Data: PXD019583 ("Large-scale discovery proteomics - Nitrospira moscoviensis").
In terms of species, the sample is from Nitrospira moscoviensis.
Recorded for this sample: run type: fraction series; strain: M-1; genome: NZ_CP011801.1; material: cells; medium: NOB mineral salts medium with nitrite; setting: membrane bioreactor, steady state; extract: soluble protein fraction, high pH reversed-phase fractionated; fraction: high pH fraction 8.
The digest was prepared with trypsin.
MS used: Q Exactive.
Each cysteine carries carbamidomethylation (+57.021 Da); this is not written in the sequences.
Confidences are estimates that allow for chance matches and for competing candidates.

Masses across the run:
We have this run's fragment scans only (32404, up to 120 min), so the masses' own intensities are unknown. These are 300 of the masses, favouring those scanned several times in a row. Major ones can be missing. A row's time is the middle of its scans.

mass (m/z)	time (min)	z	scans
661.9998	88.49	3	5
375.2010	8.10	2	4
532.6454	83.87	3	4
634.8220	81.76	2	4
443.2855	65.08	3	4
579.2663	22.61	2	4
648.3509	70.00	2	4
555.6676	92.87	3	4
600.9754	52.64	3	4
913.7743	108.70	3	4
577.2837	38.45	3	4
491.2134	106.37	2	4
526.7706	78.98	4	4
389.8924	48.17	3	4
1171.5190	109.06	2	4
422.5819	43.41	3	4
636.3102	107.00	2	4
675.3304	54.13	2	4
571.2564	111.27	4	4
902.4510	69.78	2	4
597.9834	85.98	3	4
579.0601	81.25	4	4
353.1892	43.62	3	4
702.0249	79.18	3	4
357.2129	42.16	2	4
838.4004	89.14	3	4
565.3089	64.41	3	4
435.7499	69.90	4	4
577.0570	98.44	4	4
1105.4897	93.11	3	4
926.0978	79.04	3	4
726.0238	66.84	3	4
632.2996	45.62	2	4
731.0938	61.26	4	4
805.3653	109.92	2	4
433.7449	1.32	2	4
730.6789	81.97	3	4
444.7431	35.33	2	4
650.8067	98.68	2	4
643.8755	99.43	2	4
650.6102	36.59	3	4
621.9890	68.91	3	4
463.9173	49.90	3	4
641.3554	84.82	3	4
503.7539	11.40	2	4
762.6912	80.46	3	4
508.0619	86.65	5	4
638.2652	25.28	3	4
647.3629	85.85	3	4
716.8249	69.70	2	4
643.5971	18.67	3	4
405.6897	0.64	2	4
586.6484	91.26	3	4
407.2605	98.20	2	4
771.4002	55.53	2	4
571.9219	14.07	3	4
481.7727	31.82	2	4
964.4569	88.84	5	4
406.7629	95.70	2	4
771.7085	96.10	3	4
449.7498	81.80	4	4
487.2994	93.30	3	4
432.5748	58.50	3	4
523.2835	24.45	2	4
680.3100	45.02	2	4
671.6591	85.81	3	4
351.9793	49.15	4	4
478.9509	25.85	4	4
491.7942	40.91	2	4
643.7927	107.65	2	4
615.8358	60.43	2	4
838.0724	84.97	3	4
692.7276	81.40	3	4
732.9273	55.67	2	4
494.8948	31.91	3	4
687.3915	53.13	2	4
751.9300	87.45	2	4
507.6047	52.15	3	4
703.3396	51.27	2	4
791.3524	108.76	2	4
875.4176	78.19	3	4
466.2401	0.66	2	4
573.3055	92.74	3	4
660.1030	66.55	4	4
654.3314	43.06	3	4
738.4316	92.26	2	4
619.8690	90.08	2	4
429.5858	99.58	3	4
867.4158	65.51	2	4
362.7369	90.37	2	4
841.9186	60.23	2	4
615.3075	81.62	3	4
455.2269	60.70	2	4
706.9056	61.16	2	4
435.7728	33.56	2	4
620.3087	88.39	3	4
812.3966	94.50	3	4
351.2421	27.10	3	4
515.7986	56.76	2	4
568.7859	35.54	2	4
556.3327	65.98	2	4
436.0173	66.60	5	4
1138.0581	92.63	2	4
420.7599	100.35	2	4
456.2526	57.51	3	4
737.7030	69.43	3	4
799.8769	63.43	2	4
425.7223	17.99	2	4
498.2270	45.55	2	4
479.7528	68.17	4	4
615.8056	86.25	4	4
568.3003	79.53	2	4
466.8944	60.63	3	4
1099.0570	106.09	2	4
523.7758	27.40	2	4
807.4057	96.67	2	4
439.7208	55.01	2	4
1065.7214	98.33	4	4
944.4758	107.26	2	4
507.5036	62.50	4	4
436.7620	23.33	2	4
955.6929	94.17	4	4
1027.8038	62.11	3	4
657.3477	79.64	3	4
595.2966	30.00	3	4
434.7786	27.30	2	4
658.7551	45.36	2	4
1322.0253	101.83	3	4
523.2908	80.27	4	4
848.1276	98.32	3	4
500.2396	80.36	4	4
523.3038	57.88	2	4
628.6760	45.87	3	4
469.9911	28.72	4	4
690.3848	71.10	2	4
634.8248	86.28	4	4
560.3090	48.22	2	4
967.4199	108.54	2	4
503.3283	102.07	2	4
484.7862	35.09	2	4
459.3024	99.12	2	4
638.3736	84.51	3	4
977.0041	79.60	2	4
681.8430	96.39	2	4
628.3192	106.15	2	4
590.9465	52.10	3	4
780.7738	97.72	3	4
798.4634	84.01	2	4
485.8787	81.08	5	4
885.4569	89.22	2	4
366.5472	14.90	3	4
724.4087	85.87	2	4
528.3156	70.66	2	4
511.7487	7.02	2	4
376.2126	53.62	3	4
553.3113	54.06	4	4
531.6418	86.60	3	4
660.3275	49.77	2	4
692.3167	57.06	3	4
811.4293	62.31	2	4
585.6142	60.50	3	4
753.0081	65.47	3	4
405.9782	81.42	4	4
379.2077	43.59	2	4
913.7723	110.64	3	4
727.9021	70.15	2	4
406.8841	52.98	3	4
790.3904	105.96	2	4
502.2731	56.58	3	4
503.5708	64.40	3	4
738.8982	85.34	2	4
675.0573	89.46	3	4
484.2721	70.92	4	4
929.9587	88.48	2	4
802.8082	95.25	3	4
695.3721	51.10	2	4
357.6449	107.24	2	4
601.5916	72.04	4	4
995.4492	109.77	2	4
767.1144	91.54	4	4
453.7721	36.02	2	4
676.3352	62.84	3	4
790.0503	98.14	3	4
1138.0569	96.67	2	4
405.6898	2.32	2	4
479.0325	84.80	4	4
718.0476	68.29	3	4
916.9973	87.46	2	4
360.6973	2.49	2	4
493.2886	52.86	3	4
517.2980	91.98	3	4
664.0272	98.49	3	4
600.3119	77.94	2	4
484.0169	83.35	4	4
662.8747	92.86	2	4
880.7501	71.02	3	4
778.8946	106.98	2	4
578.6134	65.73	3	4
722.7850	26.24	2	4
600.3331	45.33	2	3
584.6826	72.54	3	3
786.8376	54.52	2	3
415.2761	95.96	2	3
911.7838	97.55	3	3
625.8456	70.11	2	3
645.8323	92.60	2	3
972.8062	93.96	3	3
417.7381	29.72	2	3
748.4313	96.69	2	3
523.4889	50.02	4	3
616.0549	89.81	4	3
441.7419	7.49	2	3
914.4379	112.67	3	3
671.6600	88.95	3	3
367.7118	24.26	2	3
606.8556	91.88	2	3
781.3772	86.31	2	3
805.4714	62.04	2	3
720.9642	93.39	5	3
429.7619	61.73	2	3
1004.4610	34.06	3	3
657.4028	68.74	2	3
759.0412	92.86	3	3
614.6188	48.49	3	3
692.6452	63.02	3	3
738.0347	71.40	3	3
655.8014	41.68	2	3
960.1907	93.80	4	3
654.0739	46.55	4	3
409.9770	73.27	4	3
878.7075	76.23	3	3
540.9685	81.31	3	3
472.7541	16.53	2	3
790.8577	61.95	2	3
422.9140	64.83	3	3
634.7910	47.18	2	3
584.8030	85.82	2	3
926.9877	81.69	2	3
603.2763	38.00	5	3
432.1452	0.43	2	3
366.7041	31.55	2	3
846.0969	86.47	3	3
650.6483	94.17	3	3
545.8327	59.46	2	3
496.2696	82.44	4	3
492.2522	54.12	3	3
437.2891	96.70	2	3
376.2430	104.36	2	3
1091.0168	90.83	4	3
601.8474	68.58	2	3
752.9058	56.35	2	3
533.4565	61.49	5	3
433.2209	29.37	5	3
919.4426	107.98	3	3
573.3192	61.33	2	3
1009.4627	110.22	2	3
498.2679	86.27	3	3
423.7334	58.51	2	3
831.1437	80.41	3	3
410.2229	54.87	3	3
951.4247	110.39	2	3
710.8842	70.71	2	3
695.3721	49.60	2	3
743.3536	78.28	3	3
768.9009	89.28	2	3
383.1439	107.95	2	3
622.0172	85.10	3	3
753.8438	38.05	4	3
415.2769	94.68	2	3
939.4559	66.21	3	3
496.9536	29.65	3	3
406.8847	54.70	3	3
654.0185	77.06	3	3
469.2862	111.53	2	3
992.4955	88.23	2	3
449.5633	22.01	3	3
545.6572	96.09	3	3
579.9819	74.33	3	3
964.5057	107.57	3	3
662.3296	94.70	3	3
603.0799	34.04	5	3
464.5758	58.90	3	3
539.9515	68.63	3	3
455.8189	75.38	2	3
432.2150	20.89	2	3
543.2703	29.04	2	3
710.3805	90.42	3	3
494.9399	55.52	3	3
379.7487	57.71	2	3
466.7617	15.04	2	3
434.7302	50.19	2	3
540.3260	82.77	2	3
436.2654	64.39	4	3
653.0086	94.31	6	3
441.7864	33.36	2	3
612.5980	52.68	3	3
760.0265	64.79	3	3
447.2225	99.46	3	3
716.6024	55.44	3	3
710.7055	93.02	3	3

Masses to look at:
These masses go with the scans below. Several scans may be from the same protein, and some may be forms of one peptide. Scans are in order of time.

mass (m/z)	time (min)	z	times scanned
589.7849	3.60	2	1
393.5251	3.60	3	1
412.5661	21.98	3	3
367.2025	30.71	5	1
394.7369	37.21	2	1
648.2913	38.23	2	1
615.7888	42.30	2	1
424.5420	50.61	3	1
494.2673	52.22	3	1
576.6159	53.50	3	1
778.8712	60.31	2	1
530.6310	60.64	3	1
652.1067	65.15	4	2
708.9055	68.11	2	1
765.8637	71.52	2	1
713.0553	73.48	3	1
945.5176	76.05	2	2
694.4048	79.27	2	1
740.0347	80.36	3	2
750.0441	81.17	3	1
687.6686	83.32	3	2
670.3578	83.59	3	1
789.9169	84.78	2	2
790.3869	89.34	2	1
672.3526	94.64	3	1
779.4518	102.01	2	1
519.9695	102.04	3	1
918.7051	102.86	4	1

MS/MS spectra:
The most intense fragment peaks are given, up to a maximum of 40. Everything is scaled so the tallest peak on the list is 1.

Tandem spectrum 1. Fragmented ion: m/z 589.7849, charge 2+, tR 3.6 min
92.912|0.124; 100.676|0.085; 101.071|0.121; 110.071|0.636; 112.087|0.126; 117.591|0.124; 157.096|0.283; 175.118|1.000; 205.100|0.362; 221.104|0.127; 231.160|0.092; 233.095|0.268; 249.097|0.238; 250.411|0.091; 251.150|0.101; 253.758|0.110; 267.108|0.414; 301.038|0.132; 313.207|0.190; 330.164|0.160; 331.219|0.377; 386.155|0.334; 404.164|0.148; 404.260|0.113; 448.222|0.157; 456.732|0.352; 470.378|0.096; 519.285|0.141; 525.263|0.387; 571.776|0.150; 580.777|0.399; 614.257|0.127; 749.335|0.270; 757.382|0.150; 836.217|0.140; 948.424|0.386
Match: EHHLDTDRR
Posterior probability: 0.99
From: Small ribosomal subunit protein bS1 (rpsA, A0A0K2G782)
Peak annotations:
- 175.118: y1
- 110.071: immonium H
- 267.108: b2
- 580.777: p-H2O++
- 525.263: y8++
- 331.219: y2
- 456.732: y7++
- 386.155: b3-H2O
- 249.097: b2-H2O
- 313.207: y2-H2O
- 330.164: internal-LDT
- 448.222: y7-NH3++
- 404.164: b3
- 112.087: immonium R-NH3
- 251.150: internal-HL

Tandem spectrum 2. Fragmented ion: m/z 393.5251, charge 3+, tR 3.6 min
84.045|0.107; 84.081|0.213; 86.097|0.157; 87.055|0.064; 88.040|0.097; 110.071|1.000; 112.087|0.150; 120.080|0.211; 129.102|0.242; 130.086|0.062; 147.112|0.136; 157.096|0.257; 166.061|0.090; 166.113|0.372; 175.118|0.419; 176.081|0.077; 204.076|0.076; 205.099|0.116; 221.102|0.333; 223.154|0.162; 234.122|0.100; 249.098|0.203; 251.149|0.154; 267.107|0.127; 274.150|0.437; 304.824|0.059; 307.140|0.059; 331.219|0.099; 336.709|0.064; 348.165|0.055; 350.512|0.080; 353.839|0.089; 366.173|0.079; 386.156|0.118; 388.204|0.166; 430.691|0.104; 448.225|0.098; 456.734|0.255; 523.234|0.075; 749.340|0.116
The same neutral mass as scan 1, at another charge and at about the same time. Shared peaks include scan 1's b2, y1, y2 and y7++.
Match: EHHLDTDRR
Posterior probability: 0.99
From: Small ribosomal subunit protein bS1 (rpsA, A0A0K2G782)
Peak annotations:
- 110.071: immonium H
- 274.150: y4++
- 175.118: y1
- 166.113: y2++
- 456.734: y7++
- 249.098: b2-H2O
- 388.204: y6++
- 223.154: internal-HL-CO
- 86.097: immonium L/I
- 251.149: internal-HL
- 112.087: immonium R-NH3
- 267.107: b2
- 386.156: b3-H2O
- 84.045: immonium E-H2O
- 331.219: y2
- 448.225: y7-NH3++
- 88.040: immonium D
- 350.512: y8+++
- 366.173: internal-HLD
- 304.824: y7+++

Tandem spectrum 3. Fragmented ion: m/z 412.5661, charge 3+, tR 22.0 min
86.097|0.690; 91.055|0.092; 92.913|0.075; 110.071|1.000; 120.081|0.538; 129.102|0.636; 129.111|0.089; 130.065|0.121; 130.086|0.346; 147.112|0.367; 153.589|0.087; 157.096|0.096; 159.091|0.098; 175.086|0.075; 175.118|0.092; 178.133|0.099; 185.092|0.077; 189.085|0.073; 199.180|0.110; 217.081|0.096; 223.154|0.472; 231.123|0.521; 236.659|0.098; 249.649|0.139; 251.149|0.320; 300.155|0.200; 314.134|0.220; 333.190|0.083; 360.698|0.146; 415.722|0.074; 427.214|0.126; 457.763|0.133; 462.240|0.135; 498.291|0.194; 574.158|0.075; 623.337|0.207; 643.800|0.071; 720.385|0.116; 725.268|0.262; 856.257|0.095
Match: HIKHPSELFK
Posterior probability: 0.90
From: Small ribosomal subunit protein bS1 (rpsA, A0A0K2G782)
Peak annotations:
- 110.071: immonium H
- 86.097: immonium L/I
- 129.102: y1-H2O
- 120.081: immonium F
- 223.154: a2
- 147.112: y1
- 130.086: y1-NH3
- 251.149: b2
- 314.134: internal-PSE
- 623.337: y5
- 498.291: b4-H2O
- 360.698: y6++
- 249.649: b4-H2O++
- 427.214: internal-PSEL
- 720.385: y6
- 157.096: internal-PS-CO
- 217.081: internal-SE
- 185.092: internal-PS
- 189.085: internal-SE-CO

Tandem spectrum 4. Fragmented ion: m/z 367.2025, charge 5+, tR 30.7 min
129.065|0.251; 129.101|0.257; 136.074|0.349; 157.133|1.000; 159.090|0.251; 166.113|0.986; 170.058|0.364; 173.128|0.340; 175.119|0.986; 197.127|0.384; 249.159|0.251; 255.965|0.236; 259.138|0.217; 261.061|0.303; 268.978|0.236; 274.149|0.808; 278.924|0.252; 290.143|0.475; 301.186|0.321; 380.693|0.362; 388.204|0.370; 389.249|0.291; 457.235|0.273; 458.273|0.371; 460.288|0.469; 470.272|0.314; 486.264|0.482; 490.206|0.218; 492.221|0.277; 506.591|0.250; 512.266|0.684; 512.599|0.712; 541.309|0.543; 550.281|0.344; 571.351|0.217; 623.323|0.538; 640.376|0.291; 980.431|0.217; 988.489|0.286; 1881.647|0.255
Compared with scan 2, this peptide measures about 653.42 Da heavier. The peaks in common include scan 2's y1, y2++, y4++ and y6++.
Match: IALSLREHHLDTDRR
Posterior probability: 0.90
From: Small ribosomal subunit protein bS1 (rpsA, A0A0K2G782)
Peak annotations:
- 157.133: a2
- 175.119: y1
- 166.113: y2++
- 274.149: y4++
- 512.599: y12+++ 13C
- 512.266: y12+++
- 486.264: internal-SLRE
- 388.204: y6++
- 259.138: y6+++

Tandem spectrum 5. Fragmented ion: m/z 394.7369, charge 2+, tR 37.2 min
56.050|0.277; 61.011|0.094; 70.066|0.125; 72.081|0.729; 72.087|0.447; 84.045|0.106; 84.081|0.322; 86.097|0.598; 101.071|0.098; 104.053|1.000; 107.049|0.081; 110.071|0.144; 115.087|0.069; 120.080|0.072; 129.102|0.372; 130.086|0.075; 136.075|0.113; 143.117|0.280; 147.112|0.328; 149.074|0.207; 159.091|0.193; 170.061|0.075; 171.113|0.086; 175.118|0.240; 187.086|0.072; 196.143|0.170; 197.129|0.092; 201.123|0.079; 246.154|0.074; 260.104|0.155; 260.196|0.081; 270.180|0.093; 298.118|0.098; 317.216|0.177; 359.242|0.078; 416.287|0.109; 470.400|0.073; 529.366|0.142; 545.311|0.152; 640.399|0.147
Match: MQLVGLK
Posterior probability: 0.99
From: Type II toxin-antitoxin system HigB family toxin (NITMOv2_4356, A0A0K2GJB9)
Peak annotations:
- 104.053: immonium M
- 72.081: immonium V
- 86.097: immonium L/I
- 129.102: y1-H2O
- 147.112: y1
- 84.081: immonium K-NH3
- 143.117: internal-GL-CO
- 317.216: y3
- 260.104: b2
- 640.399: y6-NH3
- 529.366: y5
- 416.287: y4
- 84.045: immonium Q-NH3
- 101.071: immonium Q
- 270.180: internal-LVG
- 171.113: internal-GL
- 260.196: y2
- 130.086: y1-NH3

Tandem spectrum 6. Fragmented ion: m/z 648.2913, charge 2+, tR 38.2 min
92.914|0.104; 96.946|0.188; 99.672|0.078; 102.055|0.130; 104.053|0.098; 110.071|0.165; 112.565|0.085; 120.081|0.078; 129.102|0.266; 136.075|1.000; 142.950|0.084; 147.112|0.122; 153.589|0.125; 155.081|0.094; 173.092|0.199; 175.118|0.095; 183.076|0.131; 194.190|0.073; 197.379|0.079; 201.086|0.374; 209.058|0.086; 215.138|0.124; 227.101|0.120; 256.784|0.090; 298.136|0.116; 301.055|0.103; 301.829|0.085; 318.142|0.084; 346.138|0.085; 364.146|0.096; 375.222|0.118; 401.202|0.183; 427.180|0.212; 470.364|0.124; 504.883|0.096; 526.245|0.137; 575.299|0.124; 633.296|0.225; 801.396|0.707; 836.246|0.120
Match: EAYMPEAEVEK
Posterior probability: 0.99
From: Putative Quinol-cytochrome c reductase, FeS subunit, modulated with PRC-barrel (Modular protein) (NITMOv2_0734, A0A0K2G8A8)
Peak annotations:
- 136.075: immonium Y
- 801.396: y7
- 201.086: b2
- 129.102: y1-H2O
- 427.180: internal-PEAE
- 173.092: a2
- 401.202: y7++
- 526.245: internal-PEAEV
- 183.076: b2-H2O
- 102.055: a1
- 575.299: y5
- 147.112: y1
- 227.101: internal-PE
- 375.222: y3
- 298.136: internal-PEA
- 104.053: immonium M
- 364.146: b3
- 346.138: b3-H2O

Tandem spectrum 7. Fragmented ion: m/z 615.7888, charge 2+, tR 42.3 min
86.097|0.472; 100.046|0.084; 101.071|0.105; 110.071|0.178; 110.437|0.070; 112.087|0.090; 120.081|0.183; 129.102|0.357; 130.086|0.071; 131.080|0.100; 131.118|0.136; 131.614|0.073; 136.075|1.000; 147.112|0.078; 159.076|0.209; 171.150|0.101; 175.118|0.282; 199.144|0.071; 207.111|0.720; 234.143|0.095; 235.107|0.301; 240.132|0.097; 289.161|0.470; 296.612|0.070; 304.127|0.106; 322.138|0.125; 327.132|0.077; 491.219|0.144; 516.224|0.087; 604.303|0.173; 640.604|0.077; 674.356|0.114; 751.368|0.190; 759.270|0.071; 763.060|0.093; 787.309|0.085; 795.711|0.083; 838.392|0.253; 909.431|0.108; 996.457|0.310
Match: YASASFLSDNR
Posterior probability: 0.99
From: Type II toxin-antitoxin system HigB family toxin (NITMOv2_4356, A0A0K2GJB9)
Peak annotations:
- 136.075: immonium Y
- 207.111: a2
- 86.097: immonium L/I
- 289.161: y2
- 996.457: y9
- 235.107: b2
- 175.118: y1
- 838.392: y7
- 159.076: internal-AS
- 751.368: y6
- 120.081: immonium F
- 604.303: y5
- 491.219: y4
- 322.138: b3
- 909.431: y8
- 304.127: b3-H2O
- 131.080: internal-AS-CO
- 112.087: immonium R-NH3

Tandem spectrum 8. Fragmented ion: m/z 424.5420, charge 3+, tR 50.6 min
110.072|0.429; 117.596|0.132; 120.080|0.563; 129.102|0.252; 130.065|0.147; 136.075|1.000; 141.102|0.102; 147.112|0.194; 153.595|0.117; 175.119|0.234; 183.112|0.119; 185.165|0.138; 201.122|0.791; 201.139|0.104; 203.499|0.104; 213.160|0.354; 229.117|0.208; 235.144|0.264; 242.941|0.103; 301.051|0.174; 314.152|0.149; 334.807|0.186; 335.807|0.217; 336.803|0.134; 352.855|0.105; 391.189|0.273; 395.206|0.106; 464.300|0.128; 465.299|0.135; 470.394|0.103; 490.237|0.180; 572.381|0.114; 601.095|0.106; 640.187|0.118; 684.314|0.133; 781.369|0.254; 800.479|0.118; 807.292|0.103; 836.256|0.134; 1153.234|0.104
Match: DLYVPGHWER
Posterior probability: 0.99
From: Putative P-loop guanosine triphosphatase, CobW-like (NITMOv2_3444, A0A0K2GFW2)
Peak annotations:
- 136.075: immonium Y
- 201.122: a2
- 110.072: immonium H
- 391.189: y6++
- 781.369: y6
- 175.119: y1
- 229.117: b2
- 490.237: y3
- 314.152: y4++
- 684.314: y5

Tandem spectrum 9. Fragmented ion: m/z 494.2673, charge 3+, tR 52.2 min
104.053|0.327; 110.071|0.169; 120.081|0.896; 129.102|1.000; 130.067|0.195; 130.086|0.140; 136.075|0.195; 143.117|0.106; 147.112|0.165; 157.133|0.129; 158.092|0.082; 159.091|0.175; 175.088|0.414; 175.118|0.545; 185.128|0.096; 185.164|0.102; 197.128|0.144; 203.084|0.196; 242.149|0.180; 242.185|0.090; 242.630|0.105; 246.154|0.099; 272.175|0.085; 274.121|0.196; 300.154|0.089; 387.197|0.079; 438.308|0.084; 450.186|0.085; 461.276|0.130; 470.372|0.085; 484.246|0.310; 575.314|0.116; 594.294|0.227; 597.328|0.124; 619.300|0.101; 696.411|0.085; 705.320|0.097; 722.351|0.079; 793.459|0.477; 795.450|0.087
Match: FKADILAQNSFAR
Posterior probability: 0.90
From: Putative P-loop guanosine triphosphatase, CobW-like (NITMOv2_3444, A0A0K2GFW2)
Peak annotations:
- 120.081: immonium F
- 175.118: y1
- 594.294: y5
- 575.314: b5
- 246.154: y2
- 705.320: y6-NH3
- 300.154: internal-ADI
- 158.092: y1-NH3
- 722.351: y6
Probably mixed in: MAALGIKPVLPPDR, charge 3, m/z 493.29; its peaks: b2 203.084, b3 274.121, y3 387.197, y4 484.246, y5 597.328

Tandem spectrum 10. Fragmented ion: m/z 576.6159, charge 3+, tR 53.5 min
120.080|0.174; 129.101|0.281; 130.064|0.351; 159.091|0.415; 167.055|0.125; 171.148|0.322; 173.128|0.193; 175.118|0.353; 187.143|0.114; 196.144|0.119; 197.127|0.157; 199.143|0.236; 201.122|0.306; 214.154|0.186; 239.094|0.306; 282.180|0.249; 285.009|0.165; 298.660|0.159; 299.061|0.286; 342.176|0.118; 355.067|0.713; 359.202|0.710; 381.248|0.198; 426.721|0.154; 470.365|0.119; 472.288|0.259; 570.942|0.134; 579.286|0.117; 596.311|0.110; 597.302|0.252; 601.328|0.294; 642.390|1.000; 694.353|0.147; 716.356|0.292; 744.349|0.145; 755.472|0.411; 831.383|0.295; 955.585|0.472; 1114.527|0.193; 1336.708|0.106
Match: QLTRDPWDDEIPSR
Posterior probability: 0.99
From: Small ribosomal subunit protein bS1 (rpsA, A0A0K2G782)
Peak annotations:
- 359.202: y3
- 159.091: immonium W
- 175.118: y1
- 831.383: y7
- 601.328: y5
- 716.356: y6
- 472.288: y4
- 597.302: b5-NH3
- 1114.527: y9
- 214.154: a2
- 298.660: b5-H2O++
- 694.353: b6-NH3
- 570.942: p-NH3+++
- 342.176: y3-NH3
- 596.311: b5-H2O

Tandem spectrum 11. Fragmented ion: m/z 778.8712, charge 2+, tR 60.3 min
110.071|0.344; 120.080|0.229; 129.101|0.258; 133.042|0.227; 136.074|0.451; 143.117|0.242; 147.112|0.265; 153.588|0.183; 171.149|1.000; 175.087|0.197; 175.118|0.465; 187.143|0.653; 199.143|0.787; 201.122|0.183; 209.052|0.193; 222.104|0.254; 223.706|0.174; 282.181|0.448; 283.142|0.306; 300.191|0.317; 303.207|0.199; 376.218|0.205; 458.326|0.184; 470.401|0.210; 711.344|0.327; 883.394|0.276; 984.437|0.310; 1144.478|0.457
Match: VVTLCTGDMGFSAAK
Posterior probability: 0.99
From: Serine--tRNA ligase (serS, A0A0K2GAW0)
Peak annotations:
- 171.149: a2
- 199.143: b2
- 1144.478: y11
- 282.181: b3-H2O
- 711.344: y7
- 300.191: b3
- 984.437: y10
- 883.394: y9
- 147.112: y1
- 129.101: y1-H2O
- 120.080: immonium F
- 133.042: immonium C(cam)
- 376.218: y4
- 201.122: y2-NH3

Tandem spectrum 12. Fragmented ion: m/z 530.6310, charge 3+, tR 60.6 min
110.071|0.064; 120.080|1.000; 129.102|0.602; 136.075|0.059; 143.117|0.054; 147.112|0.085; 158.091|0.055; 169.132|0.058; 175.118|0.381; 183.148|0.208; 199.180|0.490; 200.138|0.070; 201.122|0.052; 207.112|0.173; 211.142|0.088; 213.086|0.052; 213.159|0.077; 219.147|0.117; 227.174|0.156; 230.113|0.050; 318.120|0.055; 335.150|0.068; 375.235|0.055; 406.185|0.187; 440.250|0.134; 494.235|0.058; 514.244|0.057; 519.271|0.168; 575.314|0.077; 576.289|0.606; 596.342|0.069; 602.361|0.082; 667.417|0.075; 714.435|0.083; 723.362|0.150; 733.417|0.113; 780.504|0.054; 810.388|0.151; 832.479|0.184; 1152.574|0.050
Match: VKPITGALSFGLACR
Posterior probability: 0.98
From: AAA+ ATPase domain-containing protein (NITMOv2_2237, A0A0K2GCH9)
Peak annotations:
- 120.080: immonium F
- 576.289: y5
- 175.118: y1
- 406.185: y3
- 519.271: y4
- 810.388: y7
- 723.362: y6
- 440.250: internal-PITGA
- 211.142: b2-NH3
- 667.417: b7
- 335.150: y2
- 318.120: y2-NH3
- 158.091: y1-NH3
- 780.504: b8
- 201.122: internal-LS
- 230.113: internal-TGA
- 1152.574: y11

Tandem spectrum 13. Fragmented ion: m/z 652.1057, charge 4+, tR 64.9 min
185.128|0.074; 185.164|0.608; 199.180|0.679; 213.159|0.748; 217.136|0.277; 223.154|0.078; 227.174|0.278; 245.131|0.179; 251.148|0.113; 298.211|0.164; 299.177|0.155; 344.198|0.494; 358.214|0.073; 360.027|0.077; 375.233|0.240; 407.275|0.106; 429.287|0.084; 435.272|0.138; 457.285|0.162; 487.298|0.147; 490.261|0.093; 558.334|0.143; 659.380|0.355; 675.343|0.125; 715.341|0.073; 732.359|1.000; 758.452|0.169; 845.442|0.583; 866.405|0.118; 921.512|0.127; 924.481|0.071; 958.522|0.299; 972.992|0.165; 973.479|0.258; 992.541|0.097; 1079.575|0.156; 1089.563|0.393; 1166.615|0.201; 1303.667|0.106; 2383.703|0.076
Match: IIALLHPVSAEASHSSAYVTAQAIR
Posterior probability: 0.99
From: Putative P-loop guanosine triphosphatase, CobW-like (NITMOv2_3444, A0A0K2GFW2)
Peak annotations:
- 199.180: a2
- 1089.563: y21-NH3++
- 659.380: y6
- 227.174: b2
- 1166.615: y11
- 758.452: y7
- 972.992: y19++
- 298.211: b3
- 1079.575: y10
- 487.298: y4
- 558.334: y5
- 435.272: internal-ALLH
- 921.512: y8
- 866.405: y17-NH3++
- 1303.667: y12
- 992.541: y9
- 429.287: b8++
- 924.481: b18++
Probably mixed in: IVMLLGNADSIR, charge 2, m/z 651.37; its peaks: b2 213.159, b3 344.198, y3 375.233, b4 457.285, y4 490.261, y6 675.343, y7 732.359, y8 845.442, y9 958.522

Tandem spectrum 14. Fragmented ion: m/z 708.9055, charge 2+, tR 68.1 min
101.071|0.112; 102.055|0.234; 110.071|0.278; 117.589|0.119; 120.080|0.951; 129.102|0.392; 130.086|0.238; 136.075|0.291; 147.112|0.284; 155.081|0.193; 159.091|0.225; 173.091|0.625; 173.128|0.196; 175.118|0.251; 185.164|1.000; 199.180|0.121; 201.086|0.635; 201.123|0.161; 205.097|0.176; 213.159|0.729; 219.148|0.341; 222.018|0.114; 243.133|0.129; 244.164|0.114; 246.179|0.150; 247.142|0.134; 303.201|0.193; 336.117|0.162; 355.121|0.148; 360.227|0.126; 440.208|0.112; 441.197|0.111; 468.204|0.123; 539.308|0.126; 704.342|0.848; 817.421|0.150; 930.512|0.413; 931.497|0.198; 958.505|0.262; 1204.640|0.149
Match: IVFVDNQELIVK
Posterior probability: 0.90
From: Uncharacterized protein (NITMOv2_3171, A0A0K2GF33)
Peak annotations:
- 185.164: a2
- 120.080: immonium F
- 213.159: b2
- 129.102: y1-H2O
- 147.112: y1
- 958.505: y8
- 130.086: y1-NH3
- 102.055: immonium E
- 246.179: y2
- 1204.640: y10
- 360.227: b3
- 101.071: immonium Q

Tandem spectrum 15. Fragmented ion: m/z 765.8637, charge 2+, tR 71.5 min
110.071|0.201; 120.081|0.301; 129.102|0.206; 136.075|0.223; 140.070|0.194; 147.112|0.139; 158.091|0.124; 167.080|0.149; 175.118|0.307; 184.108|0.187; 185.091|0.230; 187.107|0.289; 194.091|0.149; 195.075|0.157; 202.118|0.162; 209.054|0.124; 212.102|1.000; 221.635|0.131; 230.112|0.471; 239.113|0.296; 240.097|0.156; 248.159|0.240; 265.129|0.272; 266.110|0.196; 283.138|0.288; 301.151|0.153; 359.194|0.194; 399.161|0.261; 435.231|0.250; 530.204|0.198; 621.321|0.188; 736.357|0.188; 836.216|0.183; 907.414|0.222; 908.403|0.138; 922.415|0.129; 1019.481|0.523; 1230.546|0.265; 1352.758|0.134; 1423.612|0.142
Match: QTAPNPWDMIETK
Posterior probability: 0.99
From: Small ribosomal subunit protein bS1 (rpsA, A0A0K2G782)
Peak annotations:
- 212.102: b2-H2O
- 1019.481: y8
- 230.112: b2
- 283.138: b3-H2O
- 248.159: y2
- 129.102: y1-H2O
- 530.204: internal-PWDM
- 359.194: y3-H2O
- 621.321: y5
- 736.357: y6
- 202.118: a2
- 301.151: b3
- 147.112: y1

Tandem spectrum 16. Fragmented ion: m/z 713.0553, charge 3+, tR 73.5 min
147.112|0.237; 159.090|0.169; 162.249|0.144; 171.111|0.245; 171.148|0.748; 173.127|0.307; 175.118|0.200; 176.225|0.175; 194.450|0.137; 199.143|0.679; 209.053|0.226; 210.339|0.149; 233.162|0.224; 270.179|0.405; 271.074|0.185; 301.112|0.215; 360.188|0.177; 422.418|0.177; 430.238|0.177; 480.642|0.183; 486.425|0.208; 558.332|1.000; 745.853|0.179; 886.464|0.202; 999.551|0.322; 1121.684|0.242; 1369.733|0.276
Match: VVAVGDQVEAAVLNVDPASRK
Posterior probability: 0.90
From: Small ribosomal subunit protein bS1 (rpsA, A0A0K2G782)
Peak annotations:
- 558.332: y5
- 171.148: a2
- 199.143: b2
- 270.179: b3
- 999.551: y9
- 1369.733: y13
- 171.111: internal-VA
- 147.112: y1
- 301.112: internal-GDQ
- 886.464: y8

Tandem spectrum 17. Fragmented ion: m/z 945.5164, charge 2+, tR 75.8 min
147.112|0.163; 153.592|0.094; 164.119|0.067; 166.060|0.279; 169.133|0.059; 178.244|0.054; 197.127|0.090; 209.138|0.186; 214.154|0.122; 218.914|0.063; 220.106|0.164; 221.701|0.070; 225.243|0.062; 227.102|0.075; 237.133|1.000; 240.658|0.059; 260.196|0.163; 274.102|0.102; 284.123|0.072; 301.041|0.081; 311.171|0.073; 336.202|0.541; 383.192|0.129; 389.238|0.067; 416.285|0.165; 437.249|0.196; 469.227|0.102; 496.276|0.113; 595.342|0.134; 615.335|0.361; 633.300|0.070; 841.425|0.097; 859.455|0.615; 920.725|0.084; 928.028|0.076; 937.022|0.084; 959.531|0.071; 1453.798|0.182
Match: VHVTPGEVLVPFPELEK
Posterior probability: 0.90
From: Putative Quinol-cytochrome c reductase, FeS subunit, modulated with PRC-barrel (Modular protein) (NITMOv2_0734, A0A0K2G8A8)
Peak annotations:
- 237.133: b2
- 859.455: y7
- 336.202: b3
- 615.335: y5
- 437.249: b4
- 209.138: a2
- 1453.798: y13
- 147.112: y1
- 595.342: internal-PGEVLV
- 383.192: internal-PGEV
- 496.276: internal-PGEVL
- 469.227: internal-PELE
- 197.127: internal-VP
- 227.102: internal-PE
- 284.123: internal-PGE
- 389.238: y3
- 169.133: internal-VP-CO

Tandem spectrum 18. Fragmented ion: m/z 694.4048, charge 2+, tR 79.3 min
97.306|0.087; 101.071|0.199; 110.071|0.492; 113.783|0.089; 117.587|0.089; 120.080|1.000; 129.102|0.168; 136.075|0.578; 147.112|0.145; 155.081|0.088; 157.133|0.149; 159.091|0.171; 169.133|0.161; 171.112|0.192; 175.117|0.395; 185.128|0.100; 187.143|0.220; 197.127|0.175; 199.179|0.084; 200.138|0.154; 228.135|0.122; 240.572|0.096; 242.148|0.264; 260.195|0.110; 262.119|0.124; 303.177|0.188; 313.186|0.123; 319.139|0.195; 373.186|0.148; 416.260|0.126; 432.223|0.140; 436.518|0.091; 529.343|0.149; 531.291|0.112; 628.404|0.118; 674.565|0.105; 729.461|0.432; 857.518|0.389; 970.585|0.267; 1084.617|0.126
Match: VGFNLQTVLIQR
Posterior probability: 0.99
From: Type II toxin-antitoxin system HigB family toxin (NITMOv2_4356, A0A0K2GJB9)
Peak annotations:
- 120.080: immonium F
- 729.461: y6
- 175.117: y1
- 857.518: y7
- 242.148: internal-LQ
- 101.071: immonium Q
- 319.139: internal-GFN
- 303.177: y2
- 129.102: a2
- 200.138: internal-NL-CO
- 529.343: y4
- 432.223: internal-GFNL
- 416.260: y3
- 262.119: internal-FN
- 228.135: internal-NL
- 531.291: b5

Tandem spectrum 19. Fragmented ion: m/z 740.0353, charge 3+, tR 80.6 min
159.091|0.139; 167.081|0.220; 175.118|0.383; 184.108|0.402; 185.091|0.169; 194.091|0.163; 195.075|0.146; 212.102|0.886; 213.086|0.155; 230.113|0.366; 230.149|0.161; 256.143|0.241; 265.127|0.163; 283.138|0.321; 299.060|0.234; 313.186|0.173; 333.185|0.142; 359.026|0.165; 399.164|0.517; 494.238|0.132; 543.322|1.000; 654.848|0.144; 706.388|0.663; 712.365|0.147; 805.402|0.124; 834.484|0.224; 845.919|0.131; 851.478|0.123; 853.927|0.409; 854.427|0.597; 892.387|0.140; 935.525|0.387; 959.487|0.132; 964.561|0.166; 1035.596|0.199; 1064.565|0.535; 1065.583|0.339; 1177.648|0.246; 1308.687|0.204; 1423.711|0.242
Compared with scan 15, this peptide measures about 687.37 Da heavier. Shared peaks include scan 15's b2. Moved by the same mass: that scan's y1 to 834.484 (y7 here), y2 to 935.525 (y8 here), y5 to 1308.687 (y11 here), y6 to 1423.711 (y12 here).
Match: QTAPNPWDMIETKYPIGTR
Posterior probability: 0.99
From: Small ribosomal subunit protein bS1 (rpsA, A0A0K2G782)
Peak annotations:
- 543.322: y5
- 212.102: b2-H2O
- 706.388: y6
- 854.427: y14++ 13C
- 1064.565: y9
- 399.164: internal-PWD
- 853.927: y14++
- 935.525: y8
- 175.118: y1
- 230.113: b2
- 283.138: b3-H2O
- 1177.648: y10
- 1423.711: y12
- 834.484: y7
- 1308.687: y11
- 230.149: internal-TK
- 213.086: b2-NH3
- 712.365: y12++
- 654.848: y11++
- 333.185: y3
- 892.387: b8-H2O
- 159.091: immonium W
- 494.238: b5-H2O
- 959.487: y16++
- 805.402: y13++

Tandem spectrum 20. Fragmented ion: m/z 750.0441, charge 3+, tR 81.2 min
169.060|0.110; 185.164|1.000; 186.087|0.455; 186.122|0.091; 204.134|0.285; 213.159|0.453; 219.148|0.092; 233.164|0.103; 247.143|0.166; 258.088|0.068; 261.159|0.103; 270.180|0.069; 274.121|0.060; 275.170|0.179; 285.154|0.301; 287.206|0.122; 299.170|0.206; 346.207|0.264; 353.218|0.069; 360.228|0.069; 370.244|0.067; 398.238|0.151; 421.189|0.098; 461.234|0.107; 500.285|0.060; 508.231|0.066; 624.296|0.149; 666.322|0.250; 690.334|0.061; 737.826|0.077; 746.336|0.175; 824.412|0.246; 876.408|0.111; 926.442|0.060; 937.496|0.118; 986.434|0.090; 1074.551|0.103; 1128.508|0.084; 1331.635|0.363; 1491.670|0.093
Match: VLGQVFLCPCHLSIYDAAGK
Posterior probability: 0.99
From: Putative Quinol-cytochrome c reductase, FeS subunit, modulated with PRC-barrel (Modular protein) (NITMOv2_0734, A0A0K2G8A8)
Peak annotations:
- 185.164: a2
- 186.087: internal-GQ
- 213.159: b2
- 1331.635: y12
- 285.154: internal-GQV
- 204.134: y2
- 346.207: y4
- 666.322: y12++
- 824.412: y8
- 299.170: internal-LGQ
- 275.170: y3
- 746.336: y13++
- 247.143: internal-VF
- 398.238: b4
- 624.296: y6
- 937.496: y9
- 876.408: y15++
- 461.234: y5
- 1074.551: y10
- 233.164: internal-FL-CO
- 261.159: internal-FL
- 421.189: internal-FLC
- 1491.670: y13
- 219.148: internal-VF-CO
- 186.122: y2-H2O
- 737.826: y13-NH3++
- 270.180: b3
- 360.228: internal-VFL
- 258.088: internal-CP
- 370.244: a4
- 508.231: internal-PCHL
- 274.121: internal-LC

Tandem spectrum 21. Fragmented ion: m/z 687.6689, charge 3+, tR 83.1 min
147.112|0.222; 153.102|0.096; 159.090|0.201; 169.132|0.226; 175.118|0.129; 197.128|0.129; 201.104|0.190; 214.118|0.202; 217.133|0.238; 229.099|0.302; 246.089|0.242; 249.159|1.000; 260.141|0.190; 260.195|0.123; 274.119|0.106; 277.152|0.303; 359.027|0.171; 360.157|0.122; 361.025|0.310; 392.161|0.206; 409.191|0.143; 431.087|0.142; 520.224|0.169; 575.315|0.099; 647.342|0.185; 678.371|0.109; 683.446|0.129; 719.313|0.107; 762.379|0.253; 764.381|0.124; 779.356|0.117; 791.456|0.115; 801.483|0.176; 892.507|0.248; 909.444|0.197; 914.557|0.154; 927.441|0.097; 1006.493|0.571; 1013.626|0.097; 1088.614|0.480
Match: YLMKPMYQPFDNSWLK
Posterior probability: 0.99
From: Putative Quinol-cytochrome c reductase, FeS subunit, modulated with PRC-barrel (Modular protein) (NITMOv2_0734, A0A0K2G8A8)
Peak annotations:
- 249.159: a2
- 1006.493: y8
- 277.152: b2
- 762.379: y6
- 147.112: y1
- 392.161: internal-PMY
- 159.090: immonium W
- 909.444: y7
- 647.342: y5
- 764.381: b6
- 260.195: y2
- 927.441: b7

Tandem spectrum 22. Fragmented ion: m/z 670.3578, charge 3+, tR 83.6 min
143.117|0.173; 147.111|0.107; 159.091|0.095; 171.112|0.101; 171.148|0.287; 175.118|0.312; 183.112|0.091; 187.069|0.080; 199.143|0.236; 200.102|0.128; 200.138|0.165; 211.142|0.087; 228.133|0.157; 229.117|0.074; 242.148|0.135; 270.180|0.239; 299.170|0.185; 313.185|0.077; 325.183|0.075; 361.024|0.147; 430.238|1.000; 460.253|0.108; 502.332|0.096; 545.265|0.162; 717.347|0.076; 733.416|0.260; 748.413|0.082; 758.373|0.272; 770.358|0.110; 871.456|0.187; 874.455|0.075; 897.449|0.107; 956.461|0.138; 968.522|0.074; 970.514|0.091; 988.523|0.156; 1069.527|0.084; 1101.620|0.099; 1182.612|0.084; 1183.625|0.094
Compared with scan 16, this peptide measures about 128.09 Da lighter. Shared peaks include that scan's b2 and b3. Moved by the same mass: scan 16's y5 to 430.238 (y4 here), y8 to 758.373 (y7 here), y9 to 871.456 (y8 here).
Match: VVAVGDQVEAAVLNVDPASR
Posterior probability: 0.90
From: Small ribosomal subunit protein bS1 (rpsA, A0A0K2G782)
Peak annotations:
- 430.238: y4
- 175.118: y1
- 171.148: a2
- 758.373: y7
- 270.180: b3
- 199.143: b2
- 871.456: y8
- 143.117: internal-VA-CO
- 200.138: internal-QV-CO
- 545.265: y5
- 228.133: internal-QV
- 242.148: internal-AAV
- 897.449: y18-NH3++
- 171.112: internal-VA
- 229.117: internal-VE

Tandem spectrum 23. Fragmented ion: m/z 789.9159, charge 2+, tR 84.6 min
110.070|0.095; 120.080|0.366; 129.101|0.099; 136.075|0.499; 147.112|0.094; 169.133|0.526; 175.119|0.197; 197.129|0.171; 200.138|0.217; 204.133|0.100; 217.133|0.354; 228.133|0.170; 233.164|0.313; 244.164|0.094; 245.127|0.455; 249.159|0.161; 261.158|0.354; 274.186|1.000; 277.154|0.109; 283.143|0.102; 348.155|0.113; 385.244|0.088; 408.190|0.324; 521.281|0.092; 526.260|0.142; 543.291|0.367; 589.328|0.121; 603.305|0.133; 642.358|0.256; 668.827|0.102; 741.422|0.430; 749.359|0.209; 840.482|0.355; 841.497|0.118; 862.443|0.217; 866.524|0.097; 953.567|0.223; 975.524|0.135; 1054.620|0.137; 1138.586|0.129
Match: PVPFYILCGSLGAGK
Posterior probability: 0.99
From: Putative P-loop guanosine triphosphatase, CobW-like (NITMOv2_3444, A0A0K2GFW2)
Peak annotations:
- 169.133: a2
- 136.075: immonium Y
- 120.080: immonium F
- 408.190: internal-PFY
- 862.443: y9
- 749.359: y8
- 197.129: b2
- 975.524: y10
- 1138.586: y11
- 589.328: y7
- 204.133: y2
- 129.101: y1-H2O
- 147.112: y1
Probably mixed in: LFYTTLVVVPGDVR, charge 2, m/z 789.95; its peaks: y1 175.119, b2 261.158, y2 274.186, y6 642.358, y7 741.422, y9 953.567, y10 1054.620

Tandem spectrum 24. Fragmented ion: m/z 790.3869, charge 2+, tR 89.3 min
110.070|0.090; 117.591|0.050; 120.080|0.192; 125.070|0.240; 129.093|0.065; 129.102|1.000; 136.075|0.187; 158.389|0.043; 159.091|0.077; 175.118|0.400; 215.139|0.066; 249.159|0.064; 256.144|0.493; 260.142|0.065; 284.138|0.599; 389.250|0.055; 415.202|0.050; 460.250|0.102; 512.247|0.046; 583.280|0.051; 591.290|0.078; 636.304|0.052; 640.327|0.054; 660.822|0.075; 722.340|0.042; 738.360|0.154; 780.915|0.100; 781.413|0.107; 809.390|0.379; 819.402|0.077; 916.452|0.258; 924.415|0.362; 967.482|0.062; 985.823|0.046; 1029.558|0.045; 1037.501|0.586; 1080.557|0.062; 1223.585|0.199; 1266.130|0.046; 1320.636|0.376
Match: MKPWLDAFMGLDR
Posterior probability: 0.99
From: DUF3501 domain-containing protein (NITMOv2_4339, A0A0K2GIE2)
Peak annotations:
- 284.138: internal-PW
- 1037.501: y9
- 256.144: internal-PW-CO
- 175.118: y1
- 809.390: y7
- 1320.636: y11
- 924.415: y8
- 1223.585: y10
- 120.080: immonium F
- 738.360: y6
- 460.250: y4
- 591.290: y5
- 159.091: immonium W
- 660.822: y11++
- 260.142: b2
- 512.247: internal-PWLD

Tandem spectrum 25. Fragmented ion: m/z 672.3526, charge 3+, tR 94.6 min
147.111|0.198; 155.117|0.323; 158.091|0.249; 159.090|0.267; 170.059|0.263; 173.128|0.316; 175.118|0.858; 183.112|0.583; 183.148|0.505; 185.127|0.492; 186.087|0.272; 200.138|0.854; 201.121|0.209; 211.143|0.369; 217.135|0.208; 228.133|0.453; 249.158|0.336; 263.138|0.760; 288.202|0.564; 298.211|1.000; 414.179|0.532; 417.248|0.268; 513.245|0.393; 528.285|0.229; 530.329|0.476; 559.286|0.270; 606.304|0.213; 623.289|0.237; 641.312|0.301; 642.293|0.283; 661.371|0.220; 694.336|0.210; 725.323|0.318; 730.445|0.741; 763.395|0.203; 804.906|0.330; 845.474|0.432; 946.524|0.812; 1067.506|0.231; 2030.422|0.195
Match: QVPMGQVETVTDSLIELR
Posterior probability: 0.99
From: Putative Quinol-cytochrome c reductase, FeS subunit, modulated with PRC-barrel (Modular protein) (NITMOv2_0734, A0A0K2G8A8)
Peak annotations:
- 175.118: y1
- 200.138: a2
- 946.524: y8
- 730.445: y6
- 183.112: internal-TV-H2O
- 288.202: y2
- 414.179: internal-PMGQ
- 530.329: y4
- 228.133: b2
- 845.474: y7
- 513.245: b5
- 173.128: internal-TV-CO
- 641.312: b6
- 642.293: internal-PMGQVE
- 186.087: internal-GQ
- 417.248: y3
- 158.091: y1-NH3
- 623.289: b6-H2O
- 201.121: internal-TV

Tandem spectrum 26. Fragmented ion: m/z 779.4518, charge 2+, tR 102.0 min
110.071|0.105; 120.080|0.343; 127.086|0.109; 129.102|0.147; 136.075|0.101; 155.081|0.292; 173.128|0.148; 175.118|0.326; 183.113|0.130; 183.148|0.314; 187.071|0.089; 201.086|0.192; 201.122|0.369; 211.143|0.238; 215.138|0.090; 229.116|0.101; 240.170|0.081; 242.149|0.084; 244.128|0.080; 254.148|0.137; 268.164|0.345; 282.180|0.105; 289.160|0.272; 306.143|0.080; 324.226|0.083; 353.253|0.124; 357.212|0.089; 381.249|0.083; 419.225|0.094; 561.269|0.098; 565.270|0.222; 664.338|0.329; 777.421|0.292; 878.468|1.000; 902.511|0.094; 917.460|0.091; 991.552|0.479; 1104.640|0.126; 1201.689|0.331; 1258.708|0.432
Match: ISVGPLITLVFENR
Posterior probability: 0.99
From: DUF3501 domain-containing protein (NITMOv2_4339, A0A0K2GIE2)
Peak annotations:
- 878.468: y7
- 991.552: y8
- 1258.708: y11
- 201.122: b2
- 268.164: internal-GPL
- 120.080: immonium F
- 1201.689: y10
- 664.338: y5
- 175.118: y1
- 183.148: internal-PL-CO
- 777.421: y6
- 155.081: internal-GP
- 289.160: y2
- 211.143: internal-PL
- 565.270: y4
- 173.128: a2
- 254.148: internal-VGP
- 183.113: b2-H2O
- 1104.640: y9
- 127.086: internal-GP-CO
- 282.180: b3-H2O
- 215.138: internal-IT
- 357.212: b4
- 324.226: internal-PLI
- 381.249: internal-GPLI
- 244.128: internal-SVG

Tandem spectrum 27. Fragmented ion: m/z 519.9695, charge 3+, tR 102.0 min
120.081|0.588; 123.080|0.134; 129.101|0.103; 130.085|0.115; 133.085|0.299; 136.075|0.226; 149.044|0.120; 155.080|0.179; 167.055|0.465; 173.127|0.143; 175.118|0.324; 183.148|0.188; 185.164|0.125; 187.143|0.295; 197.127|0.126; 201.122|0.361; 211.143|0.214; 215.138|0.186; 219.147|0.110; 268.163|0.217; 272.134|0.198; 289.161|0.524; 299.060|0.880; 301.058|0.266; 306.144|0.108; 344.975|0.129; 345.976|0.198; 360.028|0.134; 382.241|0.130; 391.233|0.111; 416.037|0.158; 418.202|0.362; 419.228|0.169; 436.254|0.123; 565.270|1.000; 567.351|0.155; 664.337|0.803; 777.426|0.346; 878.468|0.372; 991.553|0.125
The same neutral mass as scan 26, at another charge and at about the same time. Shared peaks include scan 26's b2, y1, y2, y4, y5, y6, y7 and y8.
Match: ISVGPLITLVFENR
Posterior probability: 0.99
From: DUF3501 domain-containing protein (NITMOv2_4339, A0A0K2GIE2)
Peak annotations:
- 565.270: y4
- 664.337: y5
- 120.081: immonium F
- 289.161: y2
- 878.468: y7
- 418.202: y3
- 201.122: b2
- 777.426: y6
- 175.118: y1
- 187.143: internal-IT-CO
- 268.163: internal-GPL
- 211.143: internal-PL
- 272.134: y2-NH3
- 183.148: internal-PL-CO
- 215.138: internal-IT
- 155.080: internal-GP
- 567.351: b6
- 173.127: a2
- 197.127: internal-IT-H2O
- 991.553: y8
- 436.254: b5-H2O

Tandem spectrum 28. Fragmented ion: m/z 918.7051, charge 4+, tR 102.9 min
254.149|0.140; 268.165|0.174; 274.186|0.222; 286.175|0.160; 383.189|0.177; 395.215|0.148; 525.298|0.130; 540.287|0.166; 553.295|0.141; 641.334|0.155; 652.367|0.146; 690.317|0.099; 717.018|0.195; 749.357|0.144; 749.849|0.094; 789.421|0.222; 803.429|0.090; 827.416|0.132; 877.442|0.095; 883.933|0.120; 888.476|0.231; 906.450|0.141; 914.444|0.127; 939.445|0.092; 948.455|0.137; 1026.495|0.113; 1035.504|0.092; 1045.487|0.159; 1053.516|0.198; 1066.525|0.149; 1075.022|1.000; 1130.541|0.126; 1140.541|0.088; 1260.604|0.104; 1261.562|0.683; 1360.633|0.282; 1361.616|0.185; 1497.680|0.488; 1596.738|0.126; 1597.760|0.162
Match: VVSLTDYGAFVELEPGVEGLVHVSEMSWTHEVR
Posterior probability: 0.99
From: Small ribosomal subunit protein bS1 (rpsA, A0A0K2G782)
Peak annotations:
- 1075.022: y19++
- 1261.562: y10
- 1497.680: y12
- 1360.633: y11
- 274.186: y2
- 1053.516: b10
- 717.018: y19+++
- 383.189: internal-EPGV
- 268.165: b3-H2O
- 540.287: y4
- 286.175: b3
- 1045.487: y8
- 641.334: y5
- 1066.525: y19-NH3++
- 749.357: y12++
- 906.450: b9
- 553.295: internal-PGVEGL
- 254.149: internal-PGV
- 948.455: y16++
- 827.416: y6
- 914.444: y7
- 1130.541: y20-H2O++
- 1596.738: y13
- 883.933: y15++
- 1026.495: y18++
- 1260.604: y22++
- 939.445: y16-H2O++
- 1035.504: b10-H2O

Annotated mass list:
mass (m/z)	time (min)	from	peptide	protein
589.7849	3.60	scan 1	EHHLDTDRR	rpsA
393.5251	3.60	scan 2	EHHLDTDRR	rpsA
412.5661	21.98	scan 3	HIKHPSELFK	rpsA
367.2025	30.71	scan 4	IALSLREHHLDTDRR	rpsA
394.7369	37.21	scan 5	MQLVGLK	Type II toxin-antitoxin system HigB family toxin (A0A0K2GJB9)
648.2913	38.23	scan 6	EAYMPEAEVEK	Putative Quinol-cytochrome c reductase, FeS subunit, modulated with PRC-barrel (Modular protein) (A0A0K2G8A8)
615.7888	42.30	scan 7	YASASFLSDNR	Type II toxin-antitoxin system HigB family toxin (A0A0K2GJB9)
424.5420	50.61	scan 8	DLYVPGHWER	Putative P-loop guanosine triphosphatase, CobW-like (A0A0K2GFW2)
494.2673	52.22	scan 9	FKADILAQNSFAR	Putative P-loop guanosine triphosphatase, CobW-like (A0A0K2GFW2)
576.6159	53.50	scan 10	QLTRDPWDDEIPSR	rpsA
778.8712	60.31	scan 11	VVTLCTGDMGFSAAK	serS
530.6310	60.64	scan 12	VKPITGALSFGLACR	AAA+ ATPase domain-containing protein (A0A0K2GCH9)
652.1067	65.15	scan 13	IIALLHPVSAEASHSSAYVTAQAIR	Putative P-loop guanosine triphosphatase, CobW-like (A0A0K2GFW2)
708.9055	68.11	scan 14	IVFVDNQELIVK	Uncharacterized protein (A0A0K2GF33)
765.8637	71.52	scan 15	QTAPNPWDMIETK	rpsA
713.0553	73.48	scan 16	VVAVGDQVEAAVLNVDPASRK	rpsA
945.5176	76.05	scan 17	VHVTPGEVLVPFPELEK	Putative Quinol-cytochrome c reductase, FeS subunit, modulated with PRC-barrel (Modular protein) (A0A0K2G8A8)
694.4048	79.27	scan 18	VGFNLQTVLIQR	Type II toxin-antitoxin system HigB family toxin (A0A0K2GJB9)
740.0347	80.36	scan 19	QTAPNPWDMIETKYPIGTR	rpsA
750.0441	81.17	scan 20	VLGQVFLCPCHLSIYDAAGK	Putative Quinol-cytochrome c reductase, FeS subunit, modulated with PRC-barrel (Modular protein) (A0A0K2G8A8)
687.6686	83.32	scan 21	YLMKPMYQPFDNSWLK	Putative Quinol-cytochrome c reductase, FeS subunit, modulated with PRC-barrel (Modular protein) (A0A0K2G8A8)
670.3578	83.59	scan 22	VVAVGDQVEAAVLNVDPASR	rpsA
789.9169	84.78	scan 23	PVPFYILCGSLGAGK	Putative P-loop guanosine triphosphatase, CobW-like (A0A0K2GFW2)
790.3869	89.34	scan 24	MKPWLDAFMGLDR	DUF3501 domain-containing protein (A0A0K2GIE2)
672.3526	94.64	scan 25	QVPMGQVETVTDSLIELR	Putative Quinol-cytochrome c reductase, FeS subunit, modulated with PRC-barrel (Modular protein) (A0A0K2G8A8)
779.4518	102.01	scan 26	ISVGPLITLVFENR	DUF3501 domain-containing protein (A0A0K2GIE2)
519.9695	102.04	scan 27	ISVGPLITLVFENR	DUF3501 domain-containing protein (A0A0K2GIE2)
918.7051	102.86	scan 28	VVSLTDYGAFVELEPGVEGLVHVSEMSWTHEVR	rpsA

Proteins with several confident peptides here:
- Scans 1, 2, 3, 4, 10, 15, 16, 19, 22 and 28: 9 peptides of Small ribosomal subunit protein bS1 (rpsA, A0A0K2G782). These scans cover residues 292-324, 329-349, 356-374, 409-418, 443-456 and 524-538 of its 569 residues.
- Scans 5, 7 and 18: 3 peptides of Type II toxin-antitoxin system HigB family toxin (NITMOv2_4356, A0A0K2GJB9). These scans cover residues 1-7, 45-55 and 71-82 of its 94 residues.
- Scans 6, 17, 20, 21 and 25: 5 peptides of Putative Quinol-cytochrome c reductase, FeS subunit, modulated with PRC-barrel (Modular protein) (NITMOv2_0734, A0A0K2G8A8). These scans cover residues 47-64, 96-112, 142-157, 181-191 and 252-271 of its 312 residues.
- Scans 8, 9, 13 and 23: 4 peptides of Putative P-loop guanosine triphosphatase, CobW-like (NITMOv2_3444, A0A0K2GFW2). These scans cover residues 2-16, 121-145 and 156-178 of its 323 residues.
- Scans 24, 26 and 27: 2 peptides of DUF3501 domain-containing protein (NITMOv2_4339, A0A0K2GIE2). These scans cover residues 35-48 and 101-113 of its 196 residues.